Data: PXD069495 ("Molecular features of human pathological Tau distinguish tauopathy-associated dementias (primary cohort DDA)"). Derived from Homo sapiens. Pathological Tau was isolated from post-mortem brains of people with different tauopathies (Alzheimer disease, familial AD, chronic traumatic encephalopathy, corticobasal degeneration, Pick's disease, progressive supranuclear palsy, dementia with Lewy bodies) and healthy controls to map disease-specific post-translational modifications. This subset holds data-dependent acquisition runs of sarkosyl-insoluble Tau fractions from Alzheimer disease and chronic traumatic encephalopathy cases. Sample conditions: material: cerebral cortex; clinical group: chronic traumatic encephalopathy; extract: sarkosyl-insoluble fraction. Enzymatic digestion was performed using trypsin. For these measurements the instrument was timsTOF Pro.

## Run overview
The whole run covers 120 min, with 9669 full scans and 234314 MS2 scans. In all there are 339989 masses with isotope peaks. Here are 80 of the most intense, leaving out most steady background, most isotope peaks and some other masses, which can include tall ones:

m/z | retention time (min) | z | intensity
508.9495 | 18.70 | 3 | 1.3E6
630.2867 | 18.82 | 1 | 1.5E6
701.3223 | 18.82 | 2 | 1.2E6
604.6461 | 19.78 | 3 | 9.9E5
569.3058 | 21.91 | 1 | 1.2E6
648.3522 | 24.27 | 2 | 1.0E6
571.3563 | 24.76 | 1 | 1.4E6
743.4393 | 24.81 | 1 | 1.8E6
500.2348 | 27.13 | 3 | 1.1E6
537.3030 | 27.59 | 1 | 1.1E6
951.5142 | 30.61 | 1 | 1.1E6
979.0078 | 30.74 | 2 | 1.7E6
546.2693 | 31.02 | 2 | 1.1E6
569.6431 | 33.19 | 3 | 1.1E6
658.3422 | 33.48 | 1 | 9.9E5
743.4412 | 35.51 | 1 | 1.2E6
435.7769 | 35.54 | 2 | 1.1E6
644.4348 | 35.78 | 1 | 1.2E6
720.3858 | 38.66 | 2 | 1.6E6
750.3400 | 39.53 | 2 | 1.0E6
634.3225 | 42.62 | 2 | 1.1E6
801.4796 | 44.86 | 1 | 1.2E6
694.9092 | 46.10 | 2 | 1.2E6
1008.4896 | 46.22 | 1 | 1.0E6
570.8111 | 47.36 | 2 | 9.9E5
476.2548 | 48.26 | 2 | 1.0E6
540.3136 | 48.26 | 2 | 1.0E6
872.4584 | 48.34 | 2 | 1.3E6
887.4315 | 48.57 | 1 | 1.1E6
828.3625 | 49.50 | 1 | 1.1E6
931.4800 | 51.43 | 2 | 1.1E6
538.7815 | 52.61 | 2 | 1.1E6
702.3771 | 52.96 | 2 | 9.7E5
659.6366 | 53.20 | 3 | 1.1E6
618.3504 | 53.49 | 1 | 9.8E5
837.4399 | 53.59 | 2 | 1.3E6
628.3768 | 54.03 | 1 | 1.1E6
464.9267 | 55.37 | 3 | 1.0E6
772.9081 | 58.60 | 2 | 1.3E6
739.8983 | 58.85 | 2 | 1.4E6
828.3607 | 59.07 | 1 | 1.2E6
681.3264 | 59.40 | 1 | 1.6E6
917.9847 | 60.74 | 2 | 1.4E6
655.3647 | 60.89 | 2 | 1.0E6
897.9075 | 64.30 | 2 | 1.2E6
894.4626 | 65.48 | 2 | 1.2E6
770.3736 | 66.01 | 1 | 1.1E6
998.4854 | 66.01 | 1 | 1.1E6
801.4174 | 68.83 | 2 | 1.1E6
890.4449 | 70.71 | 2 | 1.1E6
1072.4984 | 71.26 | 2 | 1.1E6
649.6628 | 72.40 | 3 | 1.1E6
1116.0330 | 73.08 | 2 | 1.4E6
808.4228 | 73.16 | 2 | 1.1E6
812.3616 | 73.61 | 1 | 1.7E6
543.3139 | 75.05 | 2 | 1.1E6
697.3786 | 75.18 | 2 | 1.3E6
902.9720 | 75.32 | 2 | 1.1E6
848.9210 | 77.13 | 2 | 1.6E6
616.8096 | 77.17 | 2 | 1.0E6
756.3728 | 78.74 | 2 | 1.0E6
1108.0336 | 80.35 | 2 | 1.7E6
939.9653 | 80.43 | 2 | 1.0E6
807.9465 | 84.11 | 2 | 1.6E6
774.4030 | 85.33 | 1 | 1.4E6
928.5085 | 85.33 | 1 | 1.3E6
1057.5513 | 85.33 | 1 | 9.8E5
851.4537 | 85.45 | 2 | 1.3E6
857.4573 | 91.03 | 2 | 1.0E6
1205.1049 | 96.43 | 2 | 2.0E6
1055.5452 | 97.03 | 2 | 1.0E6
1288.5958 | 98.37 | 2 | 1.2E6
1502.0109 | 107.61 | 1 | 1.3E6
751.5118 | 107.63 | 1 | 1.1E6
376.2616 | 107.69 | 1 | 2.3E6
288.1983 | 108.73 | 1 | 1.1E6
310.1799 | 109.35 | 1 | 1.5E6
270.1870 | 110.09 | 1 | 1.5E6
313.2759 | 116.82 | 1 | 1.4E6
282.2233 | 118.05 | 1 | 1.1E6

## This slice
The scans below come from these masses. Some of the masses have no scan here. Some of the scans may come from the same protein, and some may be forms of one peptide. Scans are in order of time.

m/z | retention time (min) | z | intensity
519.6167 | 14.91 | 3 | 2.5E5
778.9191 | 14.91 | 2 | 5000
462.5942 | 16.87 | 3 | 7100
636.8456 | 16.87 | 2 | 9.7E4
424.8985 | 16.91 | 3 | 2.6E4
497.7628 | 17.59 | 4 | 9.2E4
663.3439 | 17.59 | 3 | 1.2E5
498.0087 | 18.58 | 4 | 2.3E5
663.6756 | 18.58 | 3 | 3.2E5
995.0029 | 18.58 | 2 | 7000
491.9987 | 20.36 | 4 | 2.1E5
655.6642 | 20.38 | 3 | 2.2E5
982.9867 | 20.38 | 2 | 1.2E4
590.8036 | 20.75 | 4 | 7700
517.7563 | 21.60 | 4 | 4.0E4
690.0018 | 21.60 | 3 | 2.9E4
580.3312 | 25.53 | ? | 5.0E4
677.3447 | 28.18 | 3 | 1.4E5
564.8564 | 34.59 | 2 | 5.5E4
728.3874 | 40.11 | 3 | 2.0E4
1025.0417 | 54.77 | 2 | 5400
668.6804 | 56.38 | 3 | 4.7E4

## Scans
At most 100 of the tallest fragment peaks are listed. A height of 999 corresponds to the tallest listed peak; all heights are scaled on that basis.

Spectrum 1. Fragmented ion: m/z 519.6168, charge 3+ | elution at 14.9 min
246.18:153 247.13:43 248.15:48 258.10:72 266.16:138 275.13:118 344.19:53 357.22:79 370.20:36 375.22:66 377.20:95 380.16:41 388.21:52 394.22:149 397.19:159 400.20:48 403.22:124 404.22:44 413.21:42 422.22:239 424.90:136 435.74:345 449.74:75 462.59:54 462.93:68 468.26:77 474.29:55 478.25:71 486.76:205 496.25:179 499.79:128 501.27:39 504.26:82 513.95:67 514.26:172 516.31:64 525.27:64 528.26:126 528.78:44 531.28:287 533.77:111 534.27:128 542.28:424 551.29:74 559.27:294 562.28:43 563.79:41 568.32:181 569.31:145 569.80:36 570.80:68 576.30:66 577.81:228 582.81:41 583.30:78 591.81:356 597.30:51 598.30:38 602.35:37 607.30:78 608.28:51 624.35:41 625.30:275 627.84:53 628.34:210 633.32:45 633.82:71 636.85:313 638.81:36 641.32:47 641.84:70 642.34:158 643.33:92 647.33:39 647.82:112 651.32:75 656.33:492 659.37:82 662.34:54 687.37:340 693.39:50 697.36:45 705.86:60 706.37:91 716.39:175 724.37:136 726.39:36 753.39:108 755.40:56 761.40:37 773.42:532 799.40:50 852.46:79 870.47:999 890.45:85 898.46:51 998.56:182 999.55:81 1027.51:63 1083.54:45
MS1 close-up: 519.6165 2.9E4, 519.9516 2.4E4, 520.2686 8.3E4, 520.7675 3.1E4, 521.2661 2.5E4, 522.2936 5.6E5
Top hit: GNIHHKPGGGQVEVK
Chance of being right: 99%
Lower-ranked matches: none
What each peak is: y9 = 870.47; y8 = 773.42; b13++ = 656.33; b11++ = 542.28; b12++ = 591.81; y9++ = 435.74; b6 = 687.37; y12++ = 636.85; b5 = 559.27; a5 = 531.28; b4 = 422.22; y12-NH3++ = 628.34; y10 = 998.56; y11++ = 568.32; internal PGGGQV = 496.25; y7 = 716.39; internal PGGGQ = 397.19; y6-NH3 = 642.34; y2 = 246.18; a4 = 394.22; internal HK = 266.16; y12+++ = 424.90; y10++ = 499.79; b11-NH3++ isotope = 534.27; internal HHK = 403.22; internal HH = 275.13; b13-NH3++ = 647.82; b11-NH3++ = 533.77; b14++ isotope = 706.37; y6 = 659.37; y9-H2O = 852.46; y3-H2O = 357.22; b12-NH3++ = 583.30; b9++ = 449.74; b10++ = 478.25; y13+++ isotope = 462.93; p-NH3+++ = 513.95; y3 = 375.22; internal IHHK = 516.31; b14++ = 705.86; y8-H2O = 755.40; y4 = 474.29; y13+++ = 462.59; b6++ = 344.19; y12-H2O++ = 627.84; internal IHH = 388.21; b9 = 898.46; y13++ = 693.39; b14-NH3++ = 697.36; b11 = 1083.54; internal HH-CO = 247.13; b12-H2O++ = 582.81; b13-H2O++ = 647.33; y5 = 602.35

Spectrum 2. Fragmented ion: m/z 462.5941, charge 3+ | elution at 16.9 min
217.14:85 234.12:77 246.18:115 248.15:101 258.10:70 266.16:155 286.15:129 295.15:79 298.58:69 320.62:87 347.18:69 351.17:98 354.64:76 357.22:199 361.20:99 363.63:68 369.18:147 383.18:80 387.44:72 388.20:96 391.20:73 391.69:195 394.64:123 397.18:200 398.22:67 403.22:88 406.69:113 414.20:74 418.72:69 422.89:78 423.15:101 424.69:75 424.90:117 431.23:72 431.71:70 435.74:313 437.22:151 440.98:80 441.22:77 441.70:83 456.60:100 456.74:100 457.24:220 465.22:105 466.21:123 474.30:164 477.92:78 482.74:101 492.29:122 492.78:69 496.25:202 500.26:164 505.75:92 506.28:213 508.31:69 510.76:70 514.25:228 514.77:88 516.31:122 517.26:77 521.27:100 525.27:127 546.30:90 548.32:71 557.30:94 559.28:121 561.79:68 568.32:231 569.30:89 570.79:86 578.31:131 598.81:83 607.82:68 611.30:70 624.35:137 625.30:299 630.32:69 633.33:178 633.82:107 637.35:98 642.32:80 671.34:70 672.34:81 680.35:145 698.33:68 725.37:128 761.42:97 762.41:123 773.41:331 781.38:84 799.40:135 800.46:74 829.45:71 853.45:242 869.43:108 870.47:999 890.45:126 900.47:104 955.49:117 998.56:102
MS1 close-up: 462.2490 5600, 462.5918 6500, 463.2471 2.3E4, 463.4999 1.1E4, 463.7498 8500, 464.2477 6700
Relative to scan 1, this peptide measures about 171.07 Da lighter. The peaks in common include that scan's y2, y4, y8, y9, y9++, y10, y11++ and y12+++. Moved by the same mass, divided by the ion's charge: that scan's b5 to 388.20 (b3 here), b6 to 516.31 (b4 here), b11++ to 456.74 (b9++ here), b12++ to 506.28 (b10++ here), b13++ to 570.79 (b11++ here).
Top hit: IHHKPGGGQVEVK
Chance of being right: 99%
Lower-ranked matches: none
What each peak is: y9 = 870.47; y8 = 773.41; y9++ = 435.74; y9-NH3 = 853.45; y11++ = 568.32; b10++ = 506.28; internal PGGGQV = 496.25; internal PGGGQ = 397.18; y3-H2O = 357.22; y4 = 474.30; b4 = 516.31; y12+++ = 424.90; y2 = 246.18; y10 = 998.56; b9++ = 456.74; p-H2O+++ = 456.60; b3 = 388.20; internal HHK = 403.22; b11++ = 570.79; b11-H2O++ = 561.79

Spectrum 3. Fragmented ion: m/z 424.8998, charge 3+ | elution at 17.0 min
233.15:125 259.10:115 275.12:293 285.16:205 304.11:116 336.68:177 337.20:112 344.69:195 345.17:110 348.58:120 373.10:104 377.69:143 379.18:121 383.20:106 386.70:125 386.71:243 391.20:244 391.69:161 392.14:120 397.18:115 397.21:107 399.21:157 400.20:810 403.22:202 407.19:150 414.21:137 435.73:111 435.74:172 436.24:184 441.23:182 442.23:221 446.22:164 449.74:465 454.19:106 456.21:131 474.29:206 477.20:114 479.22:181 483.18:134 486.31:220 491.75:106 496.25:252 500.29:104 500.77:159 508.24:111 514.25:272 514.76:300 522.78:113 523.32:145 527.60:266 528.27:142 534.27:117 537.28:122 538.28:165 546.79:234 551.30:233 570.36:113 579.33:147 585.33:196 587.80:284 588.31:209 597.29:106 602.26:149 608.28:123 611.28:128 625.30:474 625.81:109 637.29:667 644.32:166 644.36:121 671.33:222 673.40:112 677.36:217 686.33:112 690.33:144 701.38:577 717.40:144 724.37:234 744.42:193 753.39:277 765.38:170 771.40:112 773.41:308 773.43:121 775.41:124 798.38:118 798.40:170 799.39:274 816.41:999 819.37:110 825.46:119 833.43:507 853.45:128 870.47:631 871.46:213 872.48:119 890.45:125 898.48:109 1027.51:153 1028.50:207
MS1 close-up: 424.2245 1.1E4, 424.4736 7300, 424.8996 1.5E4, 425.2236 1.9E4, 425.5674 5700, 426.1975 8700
Against scan 2, this peptide measures about 113.08 Da lighter. Recurring here: scan 2's y4, y8, y9 and y9++. Shifted by that mass, divided by the ion's charge: scan 2's b3 to 275.12 (b2 here), b4 to 403.22 (b3 here), b9++ to 400.20 (b8++ here), b10++ to 449.74 (b9++ here), b11++ to 514.25 (b10++ here).
Top hit: HHKPGGGQVEVK
Chance of being right: 98%
Lower-ranked matches: none
What each peak is: b8++ = 400.20; y9 = 870.47; b9++ = 449.74; y8 = 773.41; b10++ isotope = 514.76; b2 = 275.12; b8 = 799.39; b10++ = 514.25; internal PGGGQV = 496.25; b8-H2O++ = 391.20; b7 = 671.33; y4 = 474.29; internal GQV = 285.16; b3 = 403.22; y5-NH3 = 585.33; y9++ isotope = 436.24; b9-NH3++ = 441.23; y9++ = 435.74; b8-NH3++ = 391.69; b10 = 1027.51; y9-NH3 = 853.45; internal PGGGQ = 397.18; a8 = 771.40; b9 = 898.48; b6-NH3 = 597.29

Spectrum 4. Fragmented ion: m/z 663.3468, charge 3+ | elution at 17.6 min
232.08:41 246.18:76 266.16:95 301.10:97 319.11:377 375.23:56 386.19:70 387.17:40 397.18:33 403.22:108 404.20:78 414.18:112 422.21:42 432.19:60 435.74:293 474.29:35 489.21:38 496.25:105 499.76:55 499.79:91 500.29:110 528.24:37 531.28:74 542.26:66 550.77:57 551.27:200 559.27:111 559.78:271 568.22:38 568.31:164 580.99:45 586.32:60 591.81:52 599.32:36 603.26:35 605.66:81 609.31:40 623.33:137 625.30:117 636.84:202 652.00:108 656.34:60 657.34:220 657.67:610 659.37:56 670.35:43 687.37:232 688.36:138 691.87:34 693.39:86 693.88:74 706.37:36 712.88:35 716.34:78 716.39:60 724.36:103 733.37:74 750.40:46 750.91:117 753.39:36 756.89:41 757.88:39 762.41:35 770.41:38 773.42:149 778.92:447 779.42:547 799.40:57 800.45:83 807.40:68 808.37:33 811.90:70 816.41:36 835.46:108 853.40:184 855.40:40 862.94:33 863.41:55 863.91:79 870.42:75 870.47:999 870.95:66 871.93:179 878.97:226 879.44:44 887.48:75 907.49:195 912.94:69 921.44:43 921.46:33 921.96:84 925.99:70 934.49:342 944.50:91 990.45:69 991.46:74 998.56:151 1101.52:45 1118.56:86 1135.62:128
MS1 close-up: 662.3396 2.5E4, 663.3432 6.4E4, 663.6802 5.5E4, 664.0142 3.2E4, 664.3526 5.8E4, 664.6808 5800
Against scan 1, the neutral mass is about 431.19 Da heavier. Shared peaks include that scan's y8, y9, y9++, y10, y10++, y11++, y12++ and y13++. Shifted by that mass, divided by the ion's charge: that scan's b4 to 853.40 (b8 here), b5 to 990.45 (b9 here), b6 to 1118.56 (b10 here), b6++ to 559.78 (b10++ here), b11++ to 757.88 (b15++ here).
Top hit: C[Propionamide]GSLGNIHHKPGGGQVEVK
Chance of being right: 99%
Lower-ranked matches: none
What each peak is: y9 = 870.47; p-NH3+++ = 657.67; y15++ isotope = 779.42; y15++ = 778.92; b3 = 319.11; y9++ = 435.74; b10++ = 559.78; y17++ = 878.97; p-H2O+++ = 657.34; y12++ = 636.84; b10-NH3++ = 551.27; y18++ = 907.49; b8 = 853.40; b17++ = 871.93; y11++ = 568.31; y10 = 998.56; y8 = 773.42; y11 = 1135.62; b4-H2O = 414.18; y10++ isotope = 500.29; internal HHK = 403.22; y16++ = 835.46; internal PGGGQV = 496.25; b3-H2O = 301.10; internal HK = 266.16; y10++ = 499.79; y13++ = 693.39; b10 = 1118.56; b17-NH3++ isotope = 863.91; b7 = 716.34; a4 = 404.20; y2 = 246.18; b9 isotope = 991.46; b18-NH3++ = 912.94; b9 = 990.45; b16++ = 807.40; b4 = 432.19; y17+++ = 586.32; y7 = 716.39; b10-H2O++ = 550.77; y6 = 659.37; y3 = 375.23; b17-NH3++ = 863.41; y14++ = 750.40; b10-NH3 = 1101.52; internal GNIH = 422.21; b2 = 232.08; b15++ = 757.88; y15-NH3++ = 770.41; b5 = 489.21; y4 = 474.29; b6 = 603.26; internal PGGGQ = 397.18; b18++ = 921.46

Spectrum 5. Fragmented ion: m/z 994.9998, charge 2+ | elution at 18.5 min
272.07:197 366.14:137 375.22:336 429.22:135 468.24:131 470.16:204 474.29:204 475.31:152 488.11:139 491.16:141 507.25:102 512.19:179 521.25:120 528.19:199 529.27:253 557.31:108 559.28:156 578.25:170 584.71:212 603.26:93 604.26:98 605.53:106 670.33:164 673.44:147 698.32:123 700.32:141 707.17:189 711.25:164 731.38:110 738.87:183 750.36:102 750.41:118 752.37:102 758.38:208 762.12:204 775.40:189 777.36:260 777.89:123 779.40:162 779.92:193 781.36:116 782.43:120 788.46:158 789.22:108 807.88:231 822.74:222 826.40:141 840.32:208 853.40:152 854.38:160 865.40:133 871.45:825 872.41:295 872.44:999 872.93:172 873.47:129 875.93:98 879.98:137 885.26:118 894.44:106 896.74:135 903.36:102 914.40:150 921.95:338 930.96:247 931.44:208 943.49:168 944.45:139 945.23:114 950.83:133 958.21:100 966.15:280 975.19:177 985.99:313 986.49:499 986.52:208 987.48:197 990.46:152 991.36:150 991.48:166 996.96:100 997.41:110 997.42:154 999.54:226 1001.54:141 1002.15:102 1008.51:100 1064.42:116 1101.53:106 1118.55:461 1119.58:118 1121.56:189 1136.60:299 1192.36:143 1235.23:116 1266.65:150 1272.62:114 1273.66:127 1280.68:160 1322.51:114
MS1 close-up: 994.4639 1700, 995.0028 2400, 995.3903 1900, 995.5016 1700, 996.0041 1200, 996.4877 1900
Against scan 4, this peptide measures about 0.97 Da heavier. Recurring here: that scan's b6, b8, b9, b10, y3 and y4. Moved by the same mass, divided by the ion's charge: scan 4's b16++ to 807.88, b17++ to 872.41, b18++ to 921.95, y9 to 871.45, y10 to 999.54.
Top hit: C[Propionamide]GSLGNIHHKPGGGQ[Deamidated]VEVK
Chance of being right: 95%
Lower-ranked matches: none
What each peak is: y9 = 871.45; p-NH3++ = 986.49; b10 = 1118.55; b18++ = 921.95; y3 = 375.22; p-H2O++ = 985.99; y11 = 1136.60; b17++ = 872.41; b16++ = 807.88; y10 = 999.54; y4 = 474.29; b9 isotope = 991.48; y15++ = 779.40; b8 = 853.40; b9 = 990.46; y12 = 1273.66; b7-H2O = 698.32; y11-NH3 = 1119.58; b12 = 1272.62; b10-NH3 = 1101.53; b6 = 603.26

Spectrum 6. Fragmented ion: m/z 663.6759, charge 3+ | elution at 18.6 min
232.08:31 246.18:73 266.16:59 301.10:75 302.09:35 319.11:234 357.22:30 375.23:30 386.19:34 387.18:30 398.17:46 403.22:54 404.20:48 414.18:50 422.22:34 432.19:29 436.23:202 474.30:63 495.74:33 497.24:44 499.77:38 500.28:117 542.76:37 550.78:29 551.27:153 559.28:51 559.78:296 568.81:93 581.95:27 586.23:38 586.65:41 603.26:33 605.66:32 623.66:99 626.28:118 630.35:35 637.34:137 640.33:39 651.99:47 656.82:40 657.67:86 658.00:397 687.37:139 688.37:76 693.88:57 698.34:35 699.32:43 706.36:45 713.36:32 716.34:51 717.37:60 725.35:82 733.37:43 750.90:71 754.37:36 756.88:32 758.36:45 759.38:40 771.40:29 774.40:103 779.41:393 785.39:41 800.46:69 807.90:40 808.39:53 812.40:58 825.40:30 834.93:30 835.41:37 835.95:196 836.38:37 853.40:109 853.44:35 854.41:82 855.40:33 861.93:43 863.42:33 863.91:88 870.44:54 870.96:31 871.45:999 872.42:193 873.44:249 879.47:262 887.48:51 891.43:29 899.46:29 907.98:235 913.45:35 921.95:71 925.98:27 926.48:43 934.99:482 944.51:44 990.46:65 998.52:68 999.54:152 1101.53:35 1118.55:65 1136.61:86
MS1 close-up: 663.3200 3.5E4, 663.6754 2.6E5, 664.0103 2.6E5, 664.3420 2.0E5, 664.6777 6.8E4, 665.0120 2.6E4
The same neutral mass as scan 5, at another charge and at about the same time. The peaks in common include that scan's b17++, b18++, y3, y4, y9, y10, y11 and y15++.
Top hit: C[Propionamide]GSLGNIHHKPGGGQ[Deamidated]VEVK
Chance of being right: 95%
Lower-ranked matches: none
What each peak is: y9 = 871.45; p-NH3+++ = 658.00; y15++ = 779.41; b10++ = 559.78; y17++ = 879.47; y18++ = 907.98; b3 = 319.11; y9++ = 436.23; y16++ = 835.95; b17++ = 872.42; b10-NH3++ = 551.27; y10 = 999.54; y12++ = 637.34; y10++ = 500.28; b8 = 853.40; y8 = 774.40; y11++ = 568.81; b17-NH3++ = 863.91; y11 = 1136.61; p-H2O+++ = 657.67; y9-NH3 = 854.41; b3-H2O = 301.10; y2 = 246.18; y14++ = 750.90; b18++ = 921.95; b10 = 1118.55; b9 = 990.46; y4 = 474.30; internal HK = 266.16; y13++ = 693.88; internal HHK = 403.22; b7 = 716.34; b4-H2O = 414.18; a4 = 404.20; internal PGGGQ[Deamidated] = 398.17; b15++ = 758.36; internal PGGGQ[Deamidated]V = 497.24; b7-NH3 = 699.32; y17+++ = 586.65; b13-NH3++ = 656.82; b16++ = 807.90; b6-NH3 = 586.23; b8-NH3 = 836.38; y9-H2O = 853.44; b7-H2O = 698.34; b18-NH3++ = 913.45; b10-NH3 = 1101.53; internal GNIH = 422.22; b17-H2O++ = 863.42; b9++ = 495.74; b6 = 603.26; y18+++ = 605.66; y17-NH3++ = 870.96; b2 = 232.08; y3-H2O = 357.22; a8 = 825.40; y3 = 375.23; y18-NH3++ = 899.46; b10-H2O++ = 550.78; b4 = 432.19

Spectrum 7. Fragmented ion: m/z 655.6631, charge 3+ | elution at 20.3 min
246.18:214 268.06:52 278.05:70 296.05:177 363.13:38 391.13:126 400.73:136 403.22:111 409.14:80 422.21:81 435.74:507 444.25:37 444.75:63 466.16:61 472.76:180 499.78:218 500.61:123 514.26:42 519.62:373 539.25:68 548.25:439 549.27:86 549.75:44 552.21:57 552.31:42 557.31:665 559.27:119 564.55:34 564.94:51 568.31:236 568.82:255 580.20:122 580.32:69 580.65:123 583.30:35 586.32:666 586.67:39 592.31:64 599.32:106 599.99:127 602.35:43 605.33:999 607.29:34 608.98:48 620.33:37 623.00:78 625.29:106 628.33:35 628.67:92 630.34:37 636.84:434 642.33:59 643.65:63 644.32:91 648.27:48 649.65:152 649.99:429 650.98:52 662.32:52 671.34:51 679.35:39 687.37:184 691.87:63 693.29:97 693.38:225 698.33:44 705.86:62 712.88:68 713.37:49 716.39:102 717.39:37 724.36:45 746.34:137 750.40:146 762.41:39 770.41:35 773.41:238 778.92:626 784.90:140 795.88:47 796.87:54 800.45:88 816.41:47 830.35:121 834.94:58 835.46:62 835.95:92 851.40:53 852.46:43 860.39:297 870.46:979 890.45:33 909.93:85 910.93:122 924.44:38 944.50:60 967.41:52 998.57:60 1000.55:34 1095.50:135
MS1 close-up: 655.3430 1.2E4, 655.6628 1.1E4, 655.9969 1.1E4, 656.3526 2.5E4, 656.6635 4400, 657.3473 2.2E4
Relative to scan 4, this peptide measures about 23.05 Da lighter. Recurring here: scan 4's y10++, y11++, y12++, y13++, y14++, y15++, y16++ and y17+++. Moved by the same mass: that scan's b3 to 296.05, b4 to 409.14, b5 to 466.16, b6 to 580.20, b7 to 693.29.
Top hit: C[Trioxidation]GSLGNIHHKPGGGQVEVK
Chance of being right: 85%
Lower-ranked matches: anything else 15%
What each peak is: y18+++ = 605.33; y9 = 870.46; y17+++ = 586.32; y16+++ = 557.31; y15++ = 778.92; y9++ = 435.74; b10++ = 548.25; y12++ = 636.84; p-NH3+++ = 649.99; b17++ = 860.39; y11++ isotope = 568.82; y8 = 773.41; y11++ = 568.31; y13++ = 693.38; y10++ = 499.78; y2 = 246.18; b3 = 296.05; p-H2O+++ = 649.65; y14++ = 750.40; b15++ = 746.34; b10 = 1095.50; b4-H2O = 391.13; b6 = 580.20; b8 = 830.35; internal HHK = 403.22; b12++ = 625.29; y7 = 716.39; b7 = 693.29; b18++ = 909.93; internal GNIH = 422.21; b4 = 409.14; b3-H2O = 278.05; b10-H2O++ = 539.25; y16++ = 835.46; b5 = 466.16; y10 = 998.57; a6 = 552.21; b17-H2O++ = 851.40; b9 = 967.41; a3 = 268.06; b16++ = 795.88; y5 = 602.35; y9-H2O = 852.46; y12-NH3++ = 628.33; y15-NH3++ = 770.41

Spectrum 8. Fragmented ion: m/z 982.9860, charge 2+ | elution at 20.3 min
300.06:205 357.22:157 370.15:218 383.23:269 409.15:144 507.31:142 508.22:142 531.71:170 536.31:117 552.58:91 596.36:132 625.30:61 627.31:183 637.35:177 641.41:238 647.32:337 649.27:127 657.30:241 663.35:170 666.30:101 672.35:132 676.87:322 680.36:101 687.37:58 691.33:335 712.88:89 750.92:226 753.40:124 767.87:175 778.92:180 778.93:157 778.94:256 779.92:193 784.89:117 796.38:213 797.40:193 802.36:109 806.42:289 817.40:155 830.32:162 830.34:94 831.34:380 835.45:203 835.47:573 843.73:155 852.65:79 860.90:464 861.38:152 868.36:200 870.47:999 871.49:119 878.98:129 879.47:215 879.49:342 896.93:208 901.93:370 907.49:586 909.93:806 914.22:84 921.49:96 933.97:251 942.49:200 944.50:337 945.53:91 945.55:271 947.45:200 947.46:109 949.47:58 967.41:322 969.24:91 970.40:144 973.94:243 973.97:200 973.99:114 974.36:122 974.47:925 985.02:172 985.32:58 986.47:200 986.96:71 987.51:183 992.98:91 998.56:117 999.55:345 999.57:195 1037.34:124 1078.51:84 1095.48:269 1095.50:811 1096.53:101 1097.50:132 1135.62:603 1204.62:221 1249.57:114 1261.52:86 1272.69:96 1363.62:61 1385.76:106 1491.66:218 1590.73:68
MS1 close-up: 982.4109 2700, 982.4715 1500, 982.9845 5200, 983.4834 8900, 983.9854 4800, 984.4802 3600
The same neutral mass as scan 7, at another charge and at about the same time. Recurring here: that scan's b9, b10, b12++, b18++, y9, y10, y15++ and y16++.
Top hit: C[Trioxidation]GSLGNIHHKPGGGQVEVK
Chance of being right: 90%
Lower-ranked matches: none
What each peak is: y9 = 870.47; p-NH3++ = 974.47; b10 = 1095.50; b18++ = 909.93; y11 = 1135.62; y18++ = 907.49; y16++ = 835.47; b9 = 967.41; b15 = 1491.66; y15++ = 778.92; y3-H2O = 357.22; b4 = 409.15; y17++ = 878.98; y10 = 998.56; p-H2O++ = 973.99; b12 = 1249.57; y13 = 1385.76; y12 = 1272.69; b8 = 830.34; b16 = 1590.73; b12++ = 625.30; b14 = 1363.62

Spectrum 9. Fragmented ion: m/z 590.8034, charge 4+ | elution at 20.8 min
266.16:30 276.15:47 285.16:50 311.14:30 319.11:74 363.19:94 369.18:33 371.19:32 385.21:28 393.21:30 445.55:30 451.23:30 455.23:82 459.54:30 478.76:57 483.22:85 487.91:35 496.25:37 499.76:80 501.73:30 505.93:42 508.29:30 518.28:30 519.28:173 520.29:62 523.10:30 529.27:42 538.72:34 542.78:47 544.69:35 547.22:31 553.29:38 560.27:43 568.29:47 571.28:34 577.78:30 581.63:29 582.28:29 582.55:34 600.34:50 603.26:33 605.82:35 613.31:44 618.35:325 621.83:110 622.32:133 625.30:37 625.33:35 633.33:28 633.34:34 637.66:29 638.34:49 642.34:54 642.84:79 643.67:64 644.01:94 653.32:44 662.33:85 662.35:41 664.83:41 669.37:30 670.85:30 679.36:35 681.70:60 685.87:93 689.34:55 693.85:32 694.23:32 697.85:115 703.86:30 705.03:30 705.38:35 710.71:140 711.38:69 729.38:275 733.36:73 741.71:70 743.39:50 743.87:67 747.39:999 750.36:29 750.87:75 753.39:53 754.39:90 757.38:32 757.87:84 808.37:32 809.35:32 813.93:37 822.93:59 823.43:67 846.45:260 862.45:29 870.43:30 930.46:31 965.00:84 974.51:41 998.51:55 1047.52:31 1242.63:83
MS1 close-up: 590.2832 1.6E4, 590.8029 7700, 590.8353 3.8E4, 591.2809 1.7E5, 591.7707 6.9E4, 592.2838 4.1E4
Compared with scan 4, this peptide measures about 372.17 Da heavier. Recurring here: that scan's b3, b6 and b15++. Shifted by that mass, divided by the ion's charge: that scan's y2 to 618.35 (y5 here), y3 to 747.39 (y6 here), y4 to 846.45 (y7 here), y9 to 1242.63 (y12 here), y9++ to 621.83 (y12++ here).
Top hit: C[Propionamide]GSLGNIHHKPGGGQVEVK[Formyl]SEK
Chance of being right: 85%
Lower-ranked matches: anything else 15%
What each peak is: y6 = 747.39; y5 = 618.35; y21+++ = 729.38; y7 = 846.45; y4 = 519.28; y12++ isotope = 622.32; y12++ = 621.83; y3 = 363.19; y18+++ isotope = 644.01; y13++ = 685.87; y14++ = 754.39; b15++ = 757.87; y18++ = 965.00; y12 = 1242.63; b3 = 319.11; y15++ isotope = 823.43; y18+++ = 643.67; y15++ = 822.93; y8-H2O++ = 478.76; internal LGN = 285.16; y5-H2O = 600.34; y2 = 276.15; y12-NH3++ = 613.31; y8 = 974.51; internal PGGGQV = 496.25; y15-H2O++ = 813.93; b6 = 603.26; b14++ = 693.85

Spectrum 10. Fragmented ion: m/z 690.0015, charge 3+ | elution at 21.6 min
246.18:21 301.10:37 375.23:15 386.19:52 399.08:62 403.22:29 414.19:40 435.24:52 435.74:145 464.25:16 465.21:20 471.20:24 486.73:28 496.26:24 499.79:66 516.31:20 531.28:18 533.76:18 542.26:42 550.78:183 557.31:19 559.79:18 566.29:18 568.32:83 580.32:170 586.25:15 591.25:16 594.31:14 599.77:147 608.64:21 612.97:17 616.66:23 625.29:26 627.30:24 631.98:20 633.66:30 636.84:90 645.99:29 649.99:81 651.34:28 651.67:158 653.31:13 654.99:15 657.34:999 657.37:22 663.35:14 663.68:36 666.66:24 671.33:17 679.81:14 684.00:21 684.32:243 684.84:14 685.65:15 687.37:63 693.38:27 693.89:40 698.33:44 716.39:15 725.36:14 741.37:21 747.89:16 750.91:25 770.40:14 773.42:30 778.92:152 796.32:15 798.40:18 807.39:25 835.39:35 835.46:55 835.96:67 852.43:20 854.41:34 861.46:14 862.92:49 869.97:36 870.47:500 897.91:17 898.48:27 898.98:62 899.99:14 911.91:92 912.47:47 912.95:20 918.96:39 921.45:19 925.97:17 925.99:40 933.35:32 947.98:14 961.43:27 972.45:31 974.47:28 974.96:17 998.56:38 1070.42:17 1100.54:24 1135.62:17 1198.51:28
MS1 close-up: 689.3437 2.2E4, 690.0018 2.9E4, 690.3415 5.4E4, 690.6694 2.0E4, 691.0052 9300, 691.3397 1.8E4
Against scan 4, this peptide measures about 79.96 Da heavier. Shared peaks include that scan's y10, y10++, y11, y11++, y12++, y13++, y15++ and y16++. Shifted by that mass: scan 4's b3 to 399.08, b7 to 796.32, b8 to 933.35, b9 to 1070.42, b10 to 1198.51.
Top hit: C[Propionamide]GS[Phospho]LGNIHHKPGGGQVEVK
Chance of being right: 99%
Lower-ranked matches: none
What each peak is: p-H3PO4+++ = 657.34; y9 = 870.47; p-NH3+++ = 684.32; b10-H3PO4++ = 550.78; y15++ = 778.92; b10++ = 599.77; y9++ = 435.74; b17++ = 911.91; y12++ = 636.84; y11++ = 568.32; y16++ isotope = 835.96; y10++ = 499.79; b3 = 399.08; y16++ = 835.46; b17-H3PO4++ = 862.92; b7-H3PO4 = 698.33; b4-H3PO4 = 414.19; y13++ isotope = 693.89; y17++ = 918.96; y10 = 998.56; b3-H3PO4 = 301.10; y17-H3PO4++ = 869.97; b8-H3PO4 = 835.39; b8 = 933.35; b9-H3PO4 = 972.45; y8 = 773.42; internal HHK = 403.22; b10 = 1198.51; b9-H3PO4++ = 486.73; b18++ = 961.43; y18-H3PO4++ = 898.48; y13++ = 693.38; b5-H3PO4 = 471.20; b10-H3PO4 = 1100.54; p-H2O+++ = 684.00; y2 = 246.18; y18+++ = 631.98; internal IHHK = 516.31; y16+++ = 557.31; b16-H3PO4++ = 798.40; y11-NH3++ = 559.79; y11 = 1135.62; y17+++ = 612.97; b9 = 1070.42; b10-NH3++ = 591.25; b7 = 796.32; y3 = 375.23; y7 = 716.39; y15-NH3++ = 770.40; b14-H3PO4++ = 684.84

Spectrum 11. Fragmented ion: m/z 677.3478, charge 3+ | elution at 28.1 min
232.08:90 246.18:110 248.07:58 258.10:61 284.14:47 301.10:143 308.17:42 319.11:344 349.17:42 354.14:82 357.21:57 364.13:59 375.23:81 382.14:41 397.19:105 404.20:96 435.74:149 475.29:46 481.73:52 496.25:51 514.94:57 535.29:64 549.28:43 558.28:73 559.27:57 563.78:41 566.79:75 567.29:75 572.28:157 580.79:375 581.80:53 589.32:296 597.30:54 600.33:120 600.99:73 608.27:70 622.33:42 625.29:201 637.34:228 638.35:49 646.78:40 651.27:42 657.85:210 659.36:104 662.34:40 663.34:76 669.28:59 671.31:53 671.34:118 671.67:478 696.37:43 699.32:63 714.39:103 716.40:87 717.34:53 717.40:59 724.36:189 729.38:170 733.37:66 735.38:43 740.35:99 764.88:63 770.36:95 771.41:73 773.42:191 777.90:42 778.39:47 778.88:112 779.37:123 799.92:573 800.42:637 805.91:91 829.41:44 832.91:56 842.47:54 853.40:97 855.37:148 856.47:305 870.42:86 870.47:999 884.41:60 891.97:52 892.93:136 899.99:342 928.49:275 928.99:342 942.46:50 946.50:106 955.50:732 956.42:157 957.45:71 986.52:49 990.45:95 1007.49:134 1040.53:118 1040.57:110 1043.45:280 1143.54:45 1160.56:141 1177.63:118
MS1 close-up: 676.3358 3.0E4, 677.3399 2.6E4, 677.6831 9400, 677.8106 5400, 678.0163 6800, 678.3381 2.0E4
Compared with scan 4, this peptide measures about 42.00 Da heavier. Recurring here: that scan's b9, y2, y3, y6, y7, y8, y9 and y9++. Shifted by that mass, divided by the ion's charge: scan 4's b10 to 1160.56, b10++ to 580.79, b15++ to 778.88, b17++ to 892.93, b18++ to 942.46.
Top hit: C[Propionamide]GSLGNIHHK[Acetyl]PGGGQVEVK
Chance of being right: 90%
Lower-ranked matches: none
What each peak is: y9 = 870.47; y15++ isotope = 800.42; y15++ = 799.92; p-NH3+++ = 671.67; b10++ = 580.79; b3 = 319.11; y17++ = 899.99; y18++ isotope = 928.99; y16++ = 856.47; y11++ = 589.32; y18++ = 928.49; y12++ = 657.85; y8 = 773.42; b10-NH3++ = 572.28; y9++ = 435.74; b3-H2O = 301.10; b10 = 1160.56; b17++ = 892.93; y17+++ = 600.33; p-H2O+++ = 671.34; y11 = 1177.63; b15++ = 778.88; y2 = 246.18; y10 = 1040.57; internal PGGGQ = 397.19; y6 = 659.36; y13++ = 714.39; b8 = 853.40; b9 = 990.45; b15-NH3++ = 770.36; b2 = 232.08; y7 = 716.40; y3 = 375.23; y14++ = 771.41; b7-NH3 = 699.32; b17-NH3++ = 884.41; y3-H2O = 357.21; internal PGGGQV = 496.25; b18++ = 942.46; b10-NH3 = 1143.54; internal HK[Acetyl] = 308.17

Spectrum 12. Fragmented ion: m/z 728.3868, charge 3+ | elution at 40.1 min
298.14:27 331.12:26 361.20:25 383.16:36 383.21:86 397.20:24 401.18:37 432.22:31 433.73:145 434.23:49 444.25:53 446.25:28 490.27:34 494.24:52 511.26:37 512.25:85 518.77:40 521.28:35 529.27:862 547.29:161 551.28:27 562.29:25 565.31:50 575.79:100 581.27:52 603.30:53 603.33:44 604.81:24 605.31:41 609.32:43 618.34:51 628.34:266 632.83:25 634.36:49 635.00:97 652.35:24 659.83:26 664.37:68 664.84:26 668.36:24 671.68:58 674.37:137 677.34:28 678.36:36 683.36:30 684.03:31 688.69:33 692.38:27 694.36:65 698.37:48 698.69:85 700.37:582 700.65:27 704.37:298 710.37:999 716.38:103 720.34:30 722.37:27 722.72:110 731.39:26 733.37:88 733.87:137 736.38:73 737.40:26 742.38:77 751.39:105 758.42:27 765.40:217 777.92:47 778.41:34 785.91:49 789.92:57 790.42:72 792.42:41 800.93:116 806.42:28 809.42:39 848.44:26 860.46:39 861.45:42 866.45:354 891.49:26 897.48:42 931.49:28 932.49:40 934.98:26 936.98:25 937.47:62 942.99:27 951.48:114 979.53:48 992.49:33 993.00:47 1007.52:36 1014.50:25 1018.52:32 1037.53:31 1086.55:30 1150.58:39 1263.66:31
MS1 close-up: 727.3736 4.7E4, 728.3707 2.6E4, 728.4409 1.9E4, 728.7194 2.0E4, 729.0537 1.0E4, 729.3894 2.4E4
Top hit: VQSK[Hex]IGSLDNITHVPGGGNK
Chance of being right: 85%
Lower-ranked matches: anything else 15%
What each peak is: y6 = 529.27; y9 = 866.45; y7 = 628.34; y8 = 765.40; y11++ = 547.29; y9++ = 433.73; y15++ isotope = 733.87; p-NH3+++ = 722.72; y15++ = 733.37; y8++ = 383.21; y6-NH3 = 512.25; y16++ isotope = 790.42; y16++ = 789.92; y10 = 979.53; b4 = 605.31; b13++ = 778.41; y10++ = 490.27; y5 = 432.22; b3-NH3 = 298.14; p-H2O+++ = 722.37; y9-H2O = 848.44; y17++ = 934.98; y13-H2O++ = 652.35; y12++ = 604.81

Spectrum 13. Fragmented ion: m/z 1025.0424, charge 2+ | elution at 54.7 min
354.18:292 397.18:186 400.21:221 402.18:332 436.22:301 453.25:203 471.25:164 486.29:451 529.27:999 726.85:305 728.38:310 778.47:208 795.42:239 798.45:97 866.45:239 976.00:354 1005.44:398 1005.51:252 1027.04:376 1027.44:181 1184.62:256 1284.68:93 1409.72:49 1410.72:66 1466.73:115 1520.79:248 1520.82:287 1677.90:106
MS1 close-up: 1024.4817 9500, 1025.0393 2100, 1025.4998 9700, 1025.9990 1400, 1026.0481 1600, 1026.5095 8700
Top hit: [Formyl]-VQSKIGSLDNITHVPGGGNK
Chance of being right: 25%
Lower-ranked matches: VQSK[Formyl]IGSLDNITHVPGGGNK 10%; anything else 65%
The doubt is over which residue is modified.
What each peak is for the first candidate: y6 = 529.27; b7 = 728.38; b14 = 1520.82; y9 = 866.45; b4-H2O = 453.25; b4 = 471.25; b12 = 1284.68

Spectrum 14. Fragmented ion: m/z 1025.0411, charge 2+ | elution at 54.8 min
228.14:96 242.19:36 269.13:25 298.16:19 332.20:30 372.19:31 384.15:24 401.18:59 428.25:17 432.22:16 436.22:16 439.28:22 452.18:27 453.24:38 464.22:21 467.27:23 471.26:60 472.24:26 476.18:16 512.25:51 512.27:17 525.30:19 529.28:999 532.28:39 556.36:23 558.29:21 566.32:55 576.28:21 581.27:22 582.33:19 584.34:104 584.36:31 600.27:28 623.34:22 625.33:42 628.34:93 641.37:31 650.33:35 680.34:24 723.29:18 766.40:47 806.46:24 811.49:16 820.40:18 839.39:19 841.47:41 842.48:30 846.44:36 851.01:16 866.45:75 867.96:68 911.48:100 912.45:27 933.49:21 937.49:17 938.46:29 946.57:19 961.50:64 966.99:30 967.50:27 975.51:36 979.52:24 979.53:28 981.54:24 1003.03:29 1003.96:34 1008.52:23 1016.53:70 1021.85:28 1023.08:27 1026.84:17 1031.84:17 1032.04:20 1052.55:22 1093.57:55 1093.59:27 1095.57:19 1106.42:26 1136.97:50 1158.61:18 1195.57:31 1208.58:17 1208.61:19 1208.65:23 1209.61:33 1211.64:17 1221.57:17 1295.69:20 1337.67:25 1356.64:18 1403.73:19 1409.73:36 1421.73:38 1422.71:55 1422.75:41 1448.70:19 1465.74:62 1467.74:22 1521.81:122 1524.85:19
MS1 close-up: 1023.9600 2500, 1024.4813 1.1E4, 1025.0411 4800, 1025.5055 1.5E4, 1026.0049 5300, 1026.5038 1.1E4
Against scan 12, this peptide measures about 134.07 Da lighter. Recurring here: that scan's y5, y6, y7, y9 and y10. Moved by the same mass, divided by the ion's charge: scan 12's y17++ to 867.96.
Top hit: VQSK[Formyl]IGSLDNITHVPGGGNK
Chance of being right: 75%
Lower-ranked matches: VQS[Formyl]KIGSLDNITHVPGGGNK 10%
The doubt is over which residue is modified.
What each peak is for the first candidate: y6 = 529.28; b5 = 584.34; y18++ = 911.48; b2 = 228.14; y7 = 628.34; y9 = 866.45; p-NH3++ = 1016.53; y17++ = 867.96; y15 = 1465.74; b4 = 471.26; b5-H2O = 566.32; y11 = 1093.57; y6-NH3 = 512.25; b8 = 841.47; b4-H2O = 453.24; b13 = 1421.73; y19++ = 975.51; internal QSK[Formyl] = 372.19; b6 = 641.37; y19-NH3++ = 966.99; y10 = 979.53; b6-H2O = 623.34; b10-H2O = 1052.55; b13-H2O = 1403.73; y12 = 1208.61; y15-NH3 = 1448.70; y5 = 432.22

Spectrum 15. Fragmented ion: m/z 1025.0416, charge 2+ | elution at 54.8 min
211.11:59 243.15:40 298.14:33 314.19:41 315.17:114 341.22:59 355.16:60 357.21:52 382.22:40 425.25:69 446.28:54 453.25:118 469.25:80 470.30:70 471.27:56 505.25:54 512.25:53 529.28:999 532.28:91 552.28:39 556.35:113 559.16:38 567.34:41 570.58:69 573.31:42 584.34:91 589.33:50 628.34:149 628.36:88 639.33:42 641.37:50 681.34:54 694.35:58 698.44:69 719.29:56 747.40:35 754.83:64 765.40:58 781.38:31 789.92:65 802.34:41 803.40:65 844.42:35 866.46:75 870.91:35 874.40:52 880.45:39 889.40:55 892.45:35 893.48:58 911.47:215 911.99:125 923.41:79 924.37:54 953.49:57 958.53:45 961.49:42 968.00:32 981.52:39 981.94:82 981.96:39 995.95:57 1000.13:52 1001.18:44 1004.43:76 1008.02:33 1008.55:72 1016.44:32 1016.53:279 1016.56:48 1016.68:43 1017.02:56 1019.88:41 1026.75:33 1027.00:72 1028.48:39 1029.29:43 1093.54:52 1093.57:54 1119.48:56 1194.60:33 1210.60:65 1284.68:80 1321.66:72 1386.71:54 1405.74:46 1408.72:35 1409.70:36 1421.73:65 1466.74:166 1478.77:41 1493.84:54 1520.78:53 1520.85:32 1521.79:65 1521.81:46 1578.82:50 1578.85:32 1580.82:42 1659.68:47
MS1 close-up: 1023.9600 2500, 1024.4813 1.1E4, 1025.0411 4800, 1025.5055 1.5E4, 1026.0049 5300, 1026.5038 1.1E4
Compared with scan 12, the neutral mass is about 134.07 Da lighter. Recurring here: that scan's y6, y7, y8, y9 and y16++.
Top hit: VQSK[Formyl]IGSLDNITHVPGGGNK
Chance of being right: 75%
Lower-ranked matches: [Formyl]-VQSKIGSLDNITHVPGGGNK 5%; VQS[Formyl]KIGSLDNITHVPGGGNK 5%
The doubt is over which residue is modified.
What each peak is for the first candidate: y6 = 529.28; p-NH3++ = 1016.53; y18++ = 911.47; y7 = 628.34; b4-H2O = 453.25; b3 = 315.17; a5 = 556.35; b5 = 584.34; b12 = 1284.68; y9 = 866.46; y13 = 1321.66; b13 = 1421.73; b14 isotope = 1521.79; y16++ = 789.92; b2-NH3 = 211.11; y8 = 765.40; b4 = 471.27; y11 = 1093.57; y6-NH3 = 512.25; b14 = 1520.78; internal SK[Formyl]I = 357.21; y16 = 1578.82; b6 = 641.37; y2-H2O = 243.15; y14 = 1408.72; b3-NH3 = 298.14

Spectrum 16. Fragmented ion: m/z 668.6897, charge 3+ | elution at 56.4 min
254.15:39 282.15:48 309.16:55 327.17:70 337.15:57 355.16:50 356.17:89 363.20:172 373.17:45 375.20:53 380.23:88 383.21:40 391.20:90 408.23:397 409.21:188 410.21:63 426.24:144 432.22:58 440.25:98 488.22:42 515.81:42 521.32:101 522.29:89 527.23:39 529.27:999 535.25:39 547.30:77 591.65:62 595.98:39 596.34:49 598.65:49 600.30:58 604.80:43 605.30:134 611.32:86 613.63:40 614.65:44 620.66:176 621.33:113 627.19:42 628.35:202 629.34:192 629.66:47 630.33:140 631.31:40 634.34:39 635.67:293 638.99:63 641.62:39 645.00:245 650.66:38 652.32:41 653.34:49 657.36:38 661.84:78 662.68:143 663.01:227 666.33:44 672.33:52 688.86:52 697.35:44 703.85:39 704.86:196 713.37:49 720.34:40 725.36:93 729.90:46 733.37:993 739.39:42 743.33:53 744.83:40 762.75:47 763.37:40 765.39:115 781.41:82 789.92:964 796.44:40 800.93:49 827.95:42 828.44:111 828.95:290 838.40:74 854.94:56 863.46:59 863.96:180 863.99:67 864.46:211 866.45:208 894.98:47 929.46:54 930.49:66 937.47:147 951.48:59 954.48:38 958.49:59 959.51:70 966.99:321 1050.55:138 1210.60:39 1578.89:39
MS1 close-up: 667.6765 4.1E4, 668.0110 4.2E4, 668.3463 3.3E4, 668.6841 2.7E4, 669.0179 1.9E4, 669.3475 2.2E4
Top hit: VQ[Ammonia-loss]SKIGSLDNITHVPGGGNK
Chance of being right: 45%
Lower-ranked matches: anything else 55%
What each peak is: y6 = 529.27; y15++ = 733.37; y16++ = 789.92; b4-H2O = 408.23; y19+++ = 635.67; p-NH3+++ = 663.01; y9 = 866.45; y7 = 628.35; y14++ = 704.86; b4-NH3 = 409.21; b4 = 426.24; p-H2O+++ = 662.68; y8 = 765.39; b5-H2O = 521.32; internal Q[Ammonia-loss]SKI = 440.25; b5-NH3 = 522.29; y7-NH3 = 611.32; y16-NH3++ = 781.41; y11++ = 547.30; b18-H2O++ = 863.46; y5 = 432.22; b19++ = 929.46; y4 = 375.20; b13++ = 688.86; b6 = 596.34; y18+++ = 598.65; internal GSLD = 373.17; b7-NH3 = 666.33; y12++ = 604.80; y8++ = 383.21; internal VPG = 254.15

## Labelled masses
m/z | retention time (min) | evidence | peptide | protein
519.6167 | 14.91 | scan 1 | GNIHHKPGGGQVEVK | MAPT
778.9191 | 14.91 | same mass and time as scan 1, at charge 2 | GNIHHKPGGGQVEVK | MAPT
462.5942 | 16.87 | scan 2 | IHHKPGGGQVEVK | MAPT
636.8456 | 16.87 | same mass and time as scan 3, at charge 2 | HHKPGGGQVEVK | MAPT
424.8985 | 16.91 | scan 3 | HHKPGGGQVEVK | MAPT
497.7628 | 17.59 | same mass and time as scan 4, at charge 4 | C[Propionamide]GSLGNIHHKPGGGQVEVK | MAPT
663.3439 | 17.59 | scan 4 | C[Propionamide]GSLGNIHHKPGGGQVEVK | MAPT
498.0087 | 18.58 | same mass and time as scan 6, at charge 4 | C[Propionamide]GSLGNIHHKPGGGQ[Deamidated]VEVK | MAPT
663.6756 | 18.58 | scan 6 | C[Propionamide]GSLGNIHHKPGGGQ[Deamidated]VEVK | MAPT
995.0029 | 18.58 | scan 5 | C[Propionamide]GSLGNIHHKPGGGQ[Deamidated]VEVK | MAPT
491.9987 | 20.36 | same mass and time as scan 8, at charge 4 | C[Trioxidation]GSLGNIHHKPGGGQVEVK | MAPT
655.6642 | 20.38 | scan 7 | C[Trioxidation]GSLGNIHHKPGGGQVEVK | MAPT
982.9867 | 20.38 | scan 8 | C[Trioxidation]GSLGNIHHKPGGGQVEVK | MAPT
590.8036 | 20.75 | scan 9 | C[Propionamide]GSLGNIHHKPGGGQVEVK[Formyl]SEK | MAPT
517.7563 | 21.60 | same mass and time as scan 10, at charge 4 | C[Propionamide]GS[Phospho]LGNIHHKPGGGQVEVK | MAPT
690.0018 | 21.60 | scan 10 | C[Propionamide]GS[Phospho]LGNIHHKPGGGQVEVK | MAPT
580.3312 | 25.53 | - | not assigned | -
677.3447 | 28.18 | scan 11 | C[Propionamide]GSLGNIHHK[Acetyl]PGGGQVEVK | MAPT
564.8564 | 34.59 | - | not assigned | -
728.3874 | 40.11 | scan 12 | VQSK[Hex]IGSLDNITHVPGGGNK | MAPT
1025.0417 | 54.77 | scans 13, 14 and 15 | VQSK[Formyl]IGSLDNITHVPGGGNK (site uncertain) | MAPT
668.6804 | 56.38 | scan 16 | VQ[Ammonia-loss]SKIGSLDNITHVPGGGNK (only a guess) | MAPT, if the peptide is right

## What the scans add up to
- Scans 1, 2, 3, 4, 5, 6, 7, 8, 9, 10, 11, 12, 14 and 15: 6 peptides of Microtubule-associated protein tau (MAPT, P10636). These scans cover residues 639-660 and 667-686 of its 758 residues. Scans 13 and 16 may belong here too.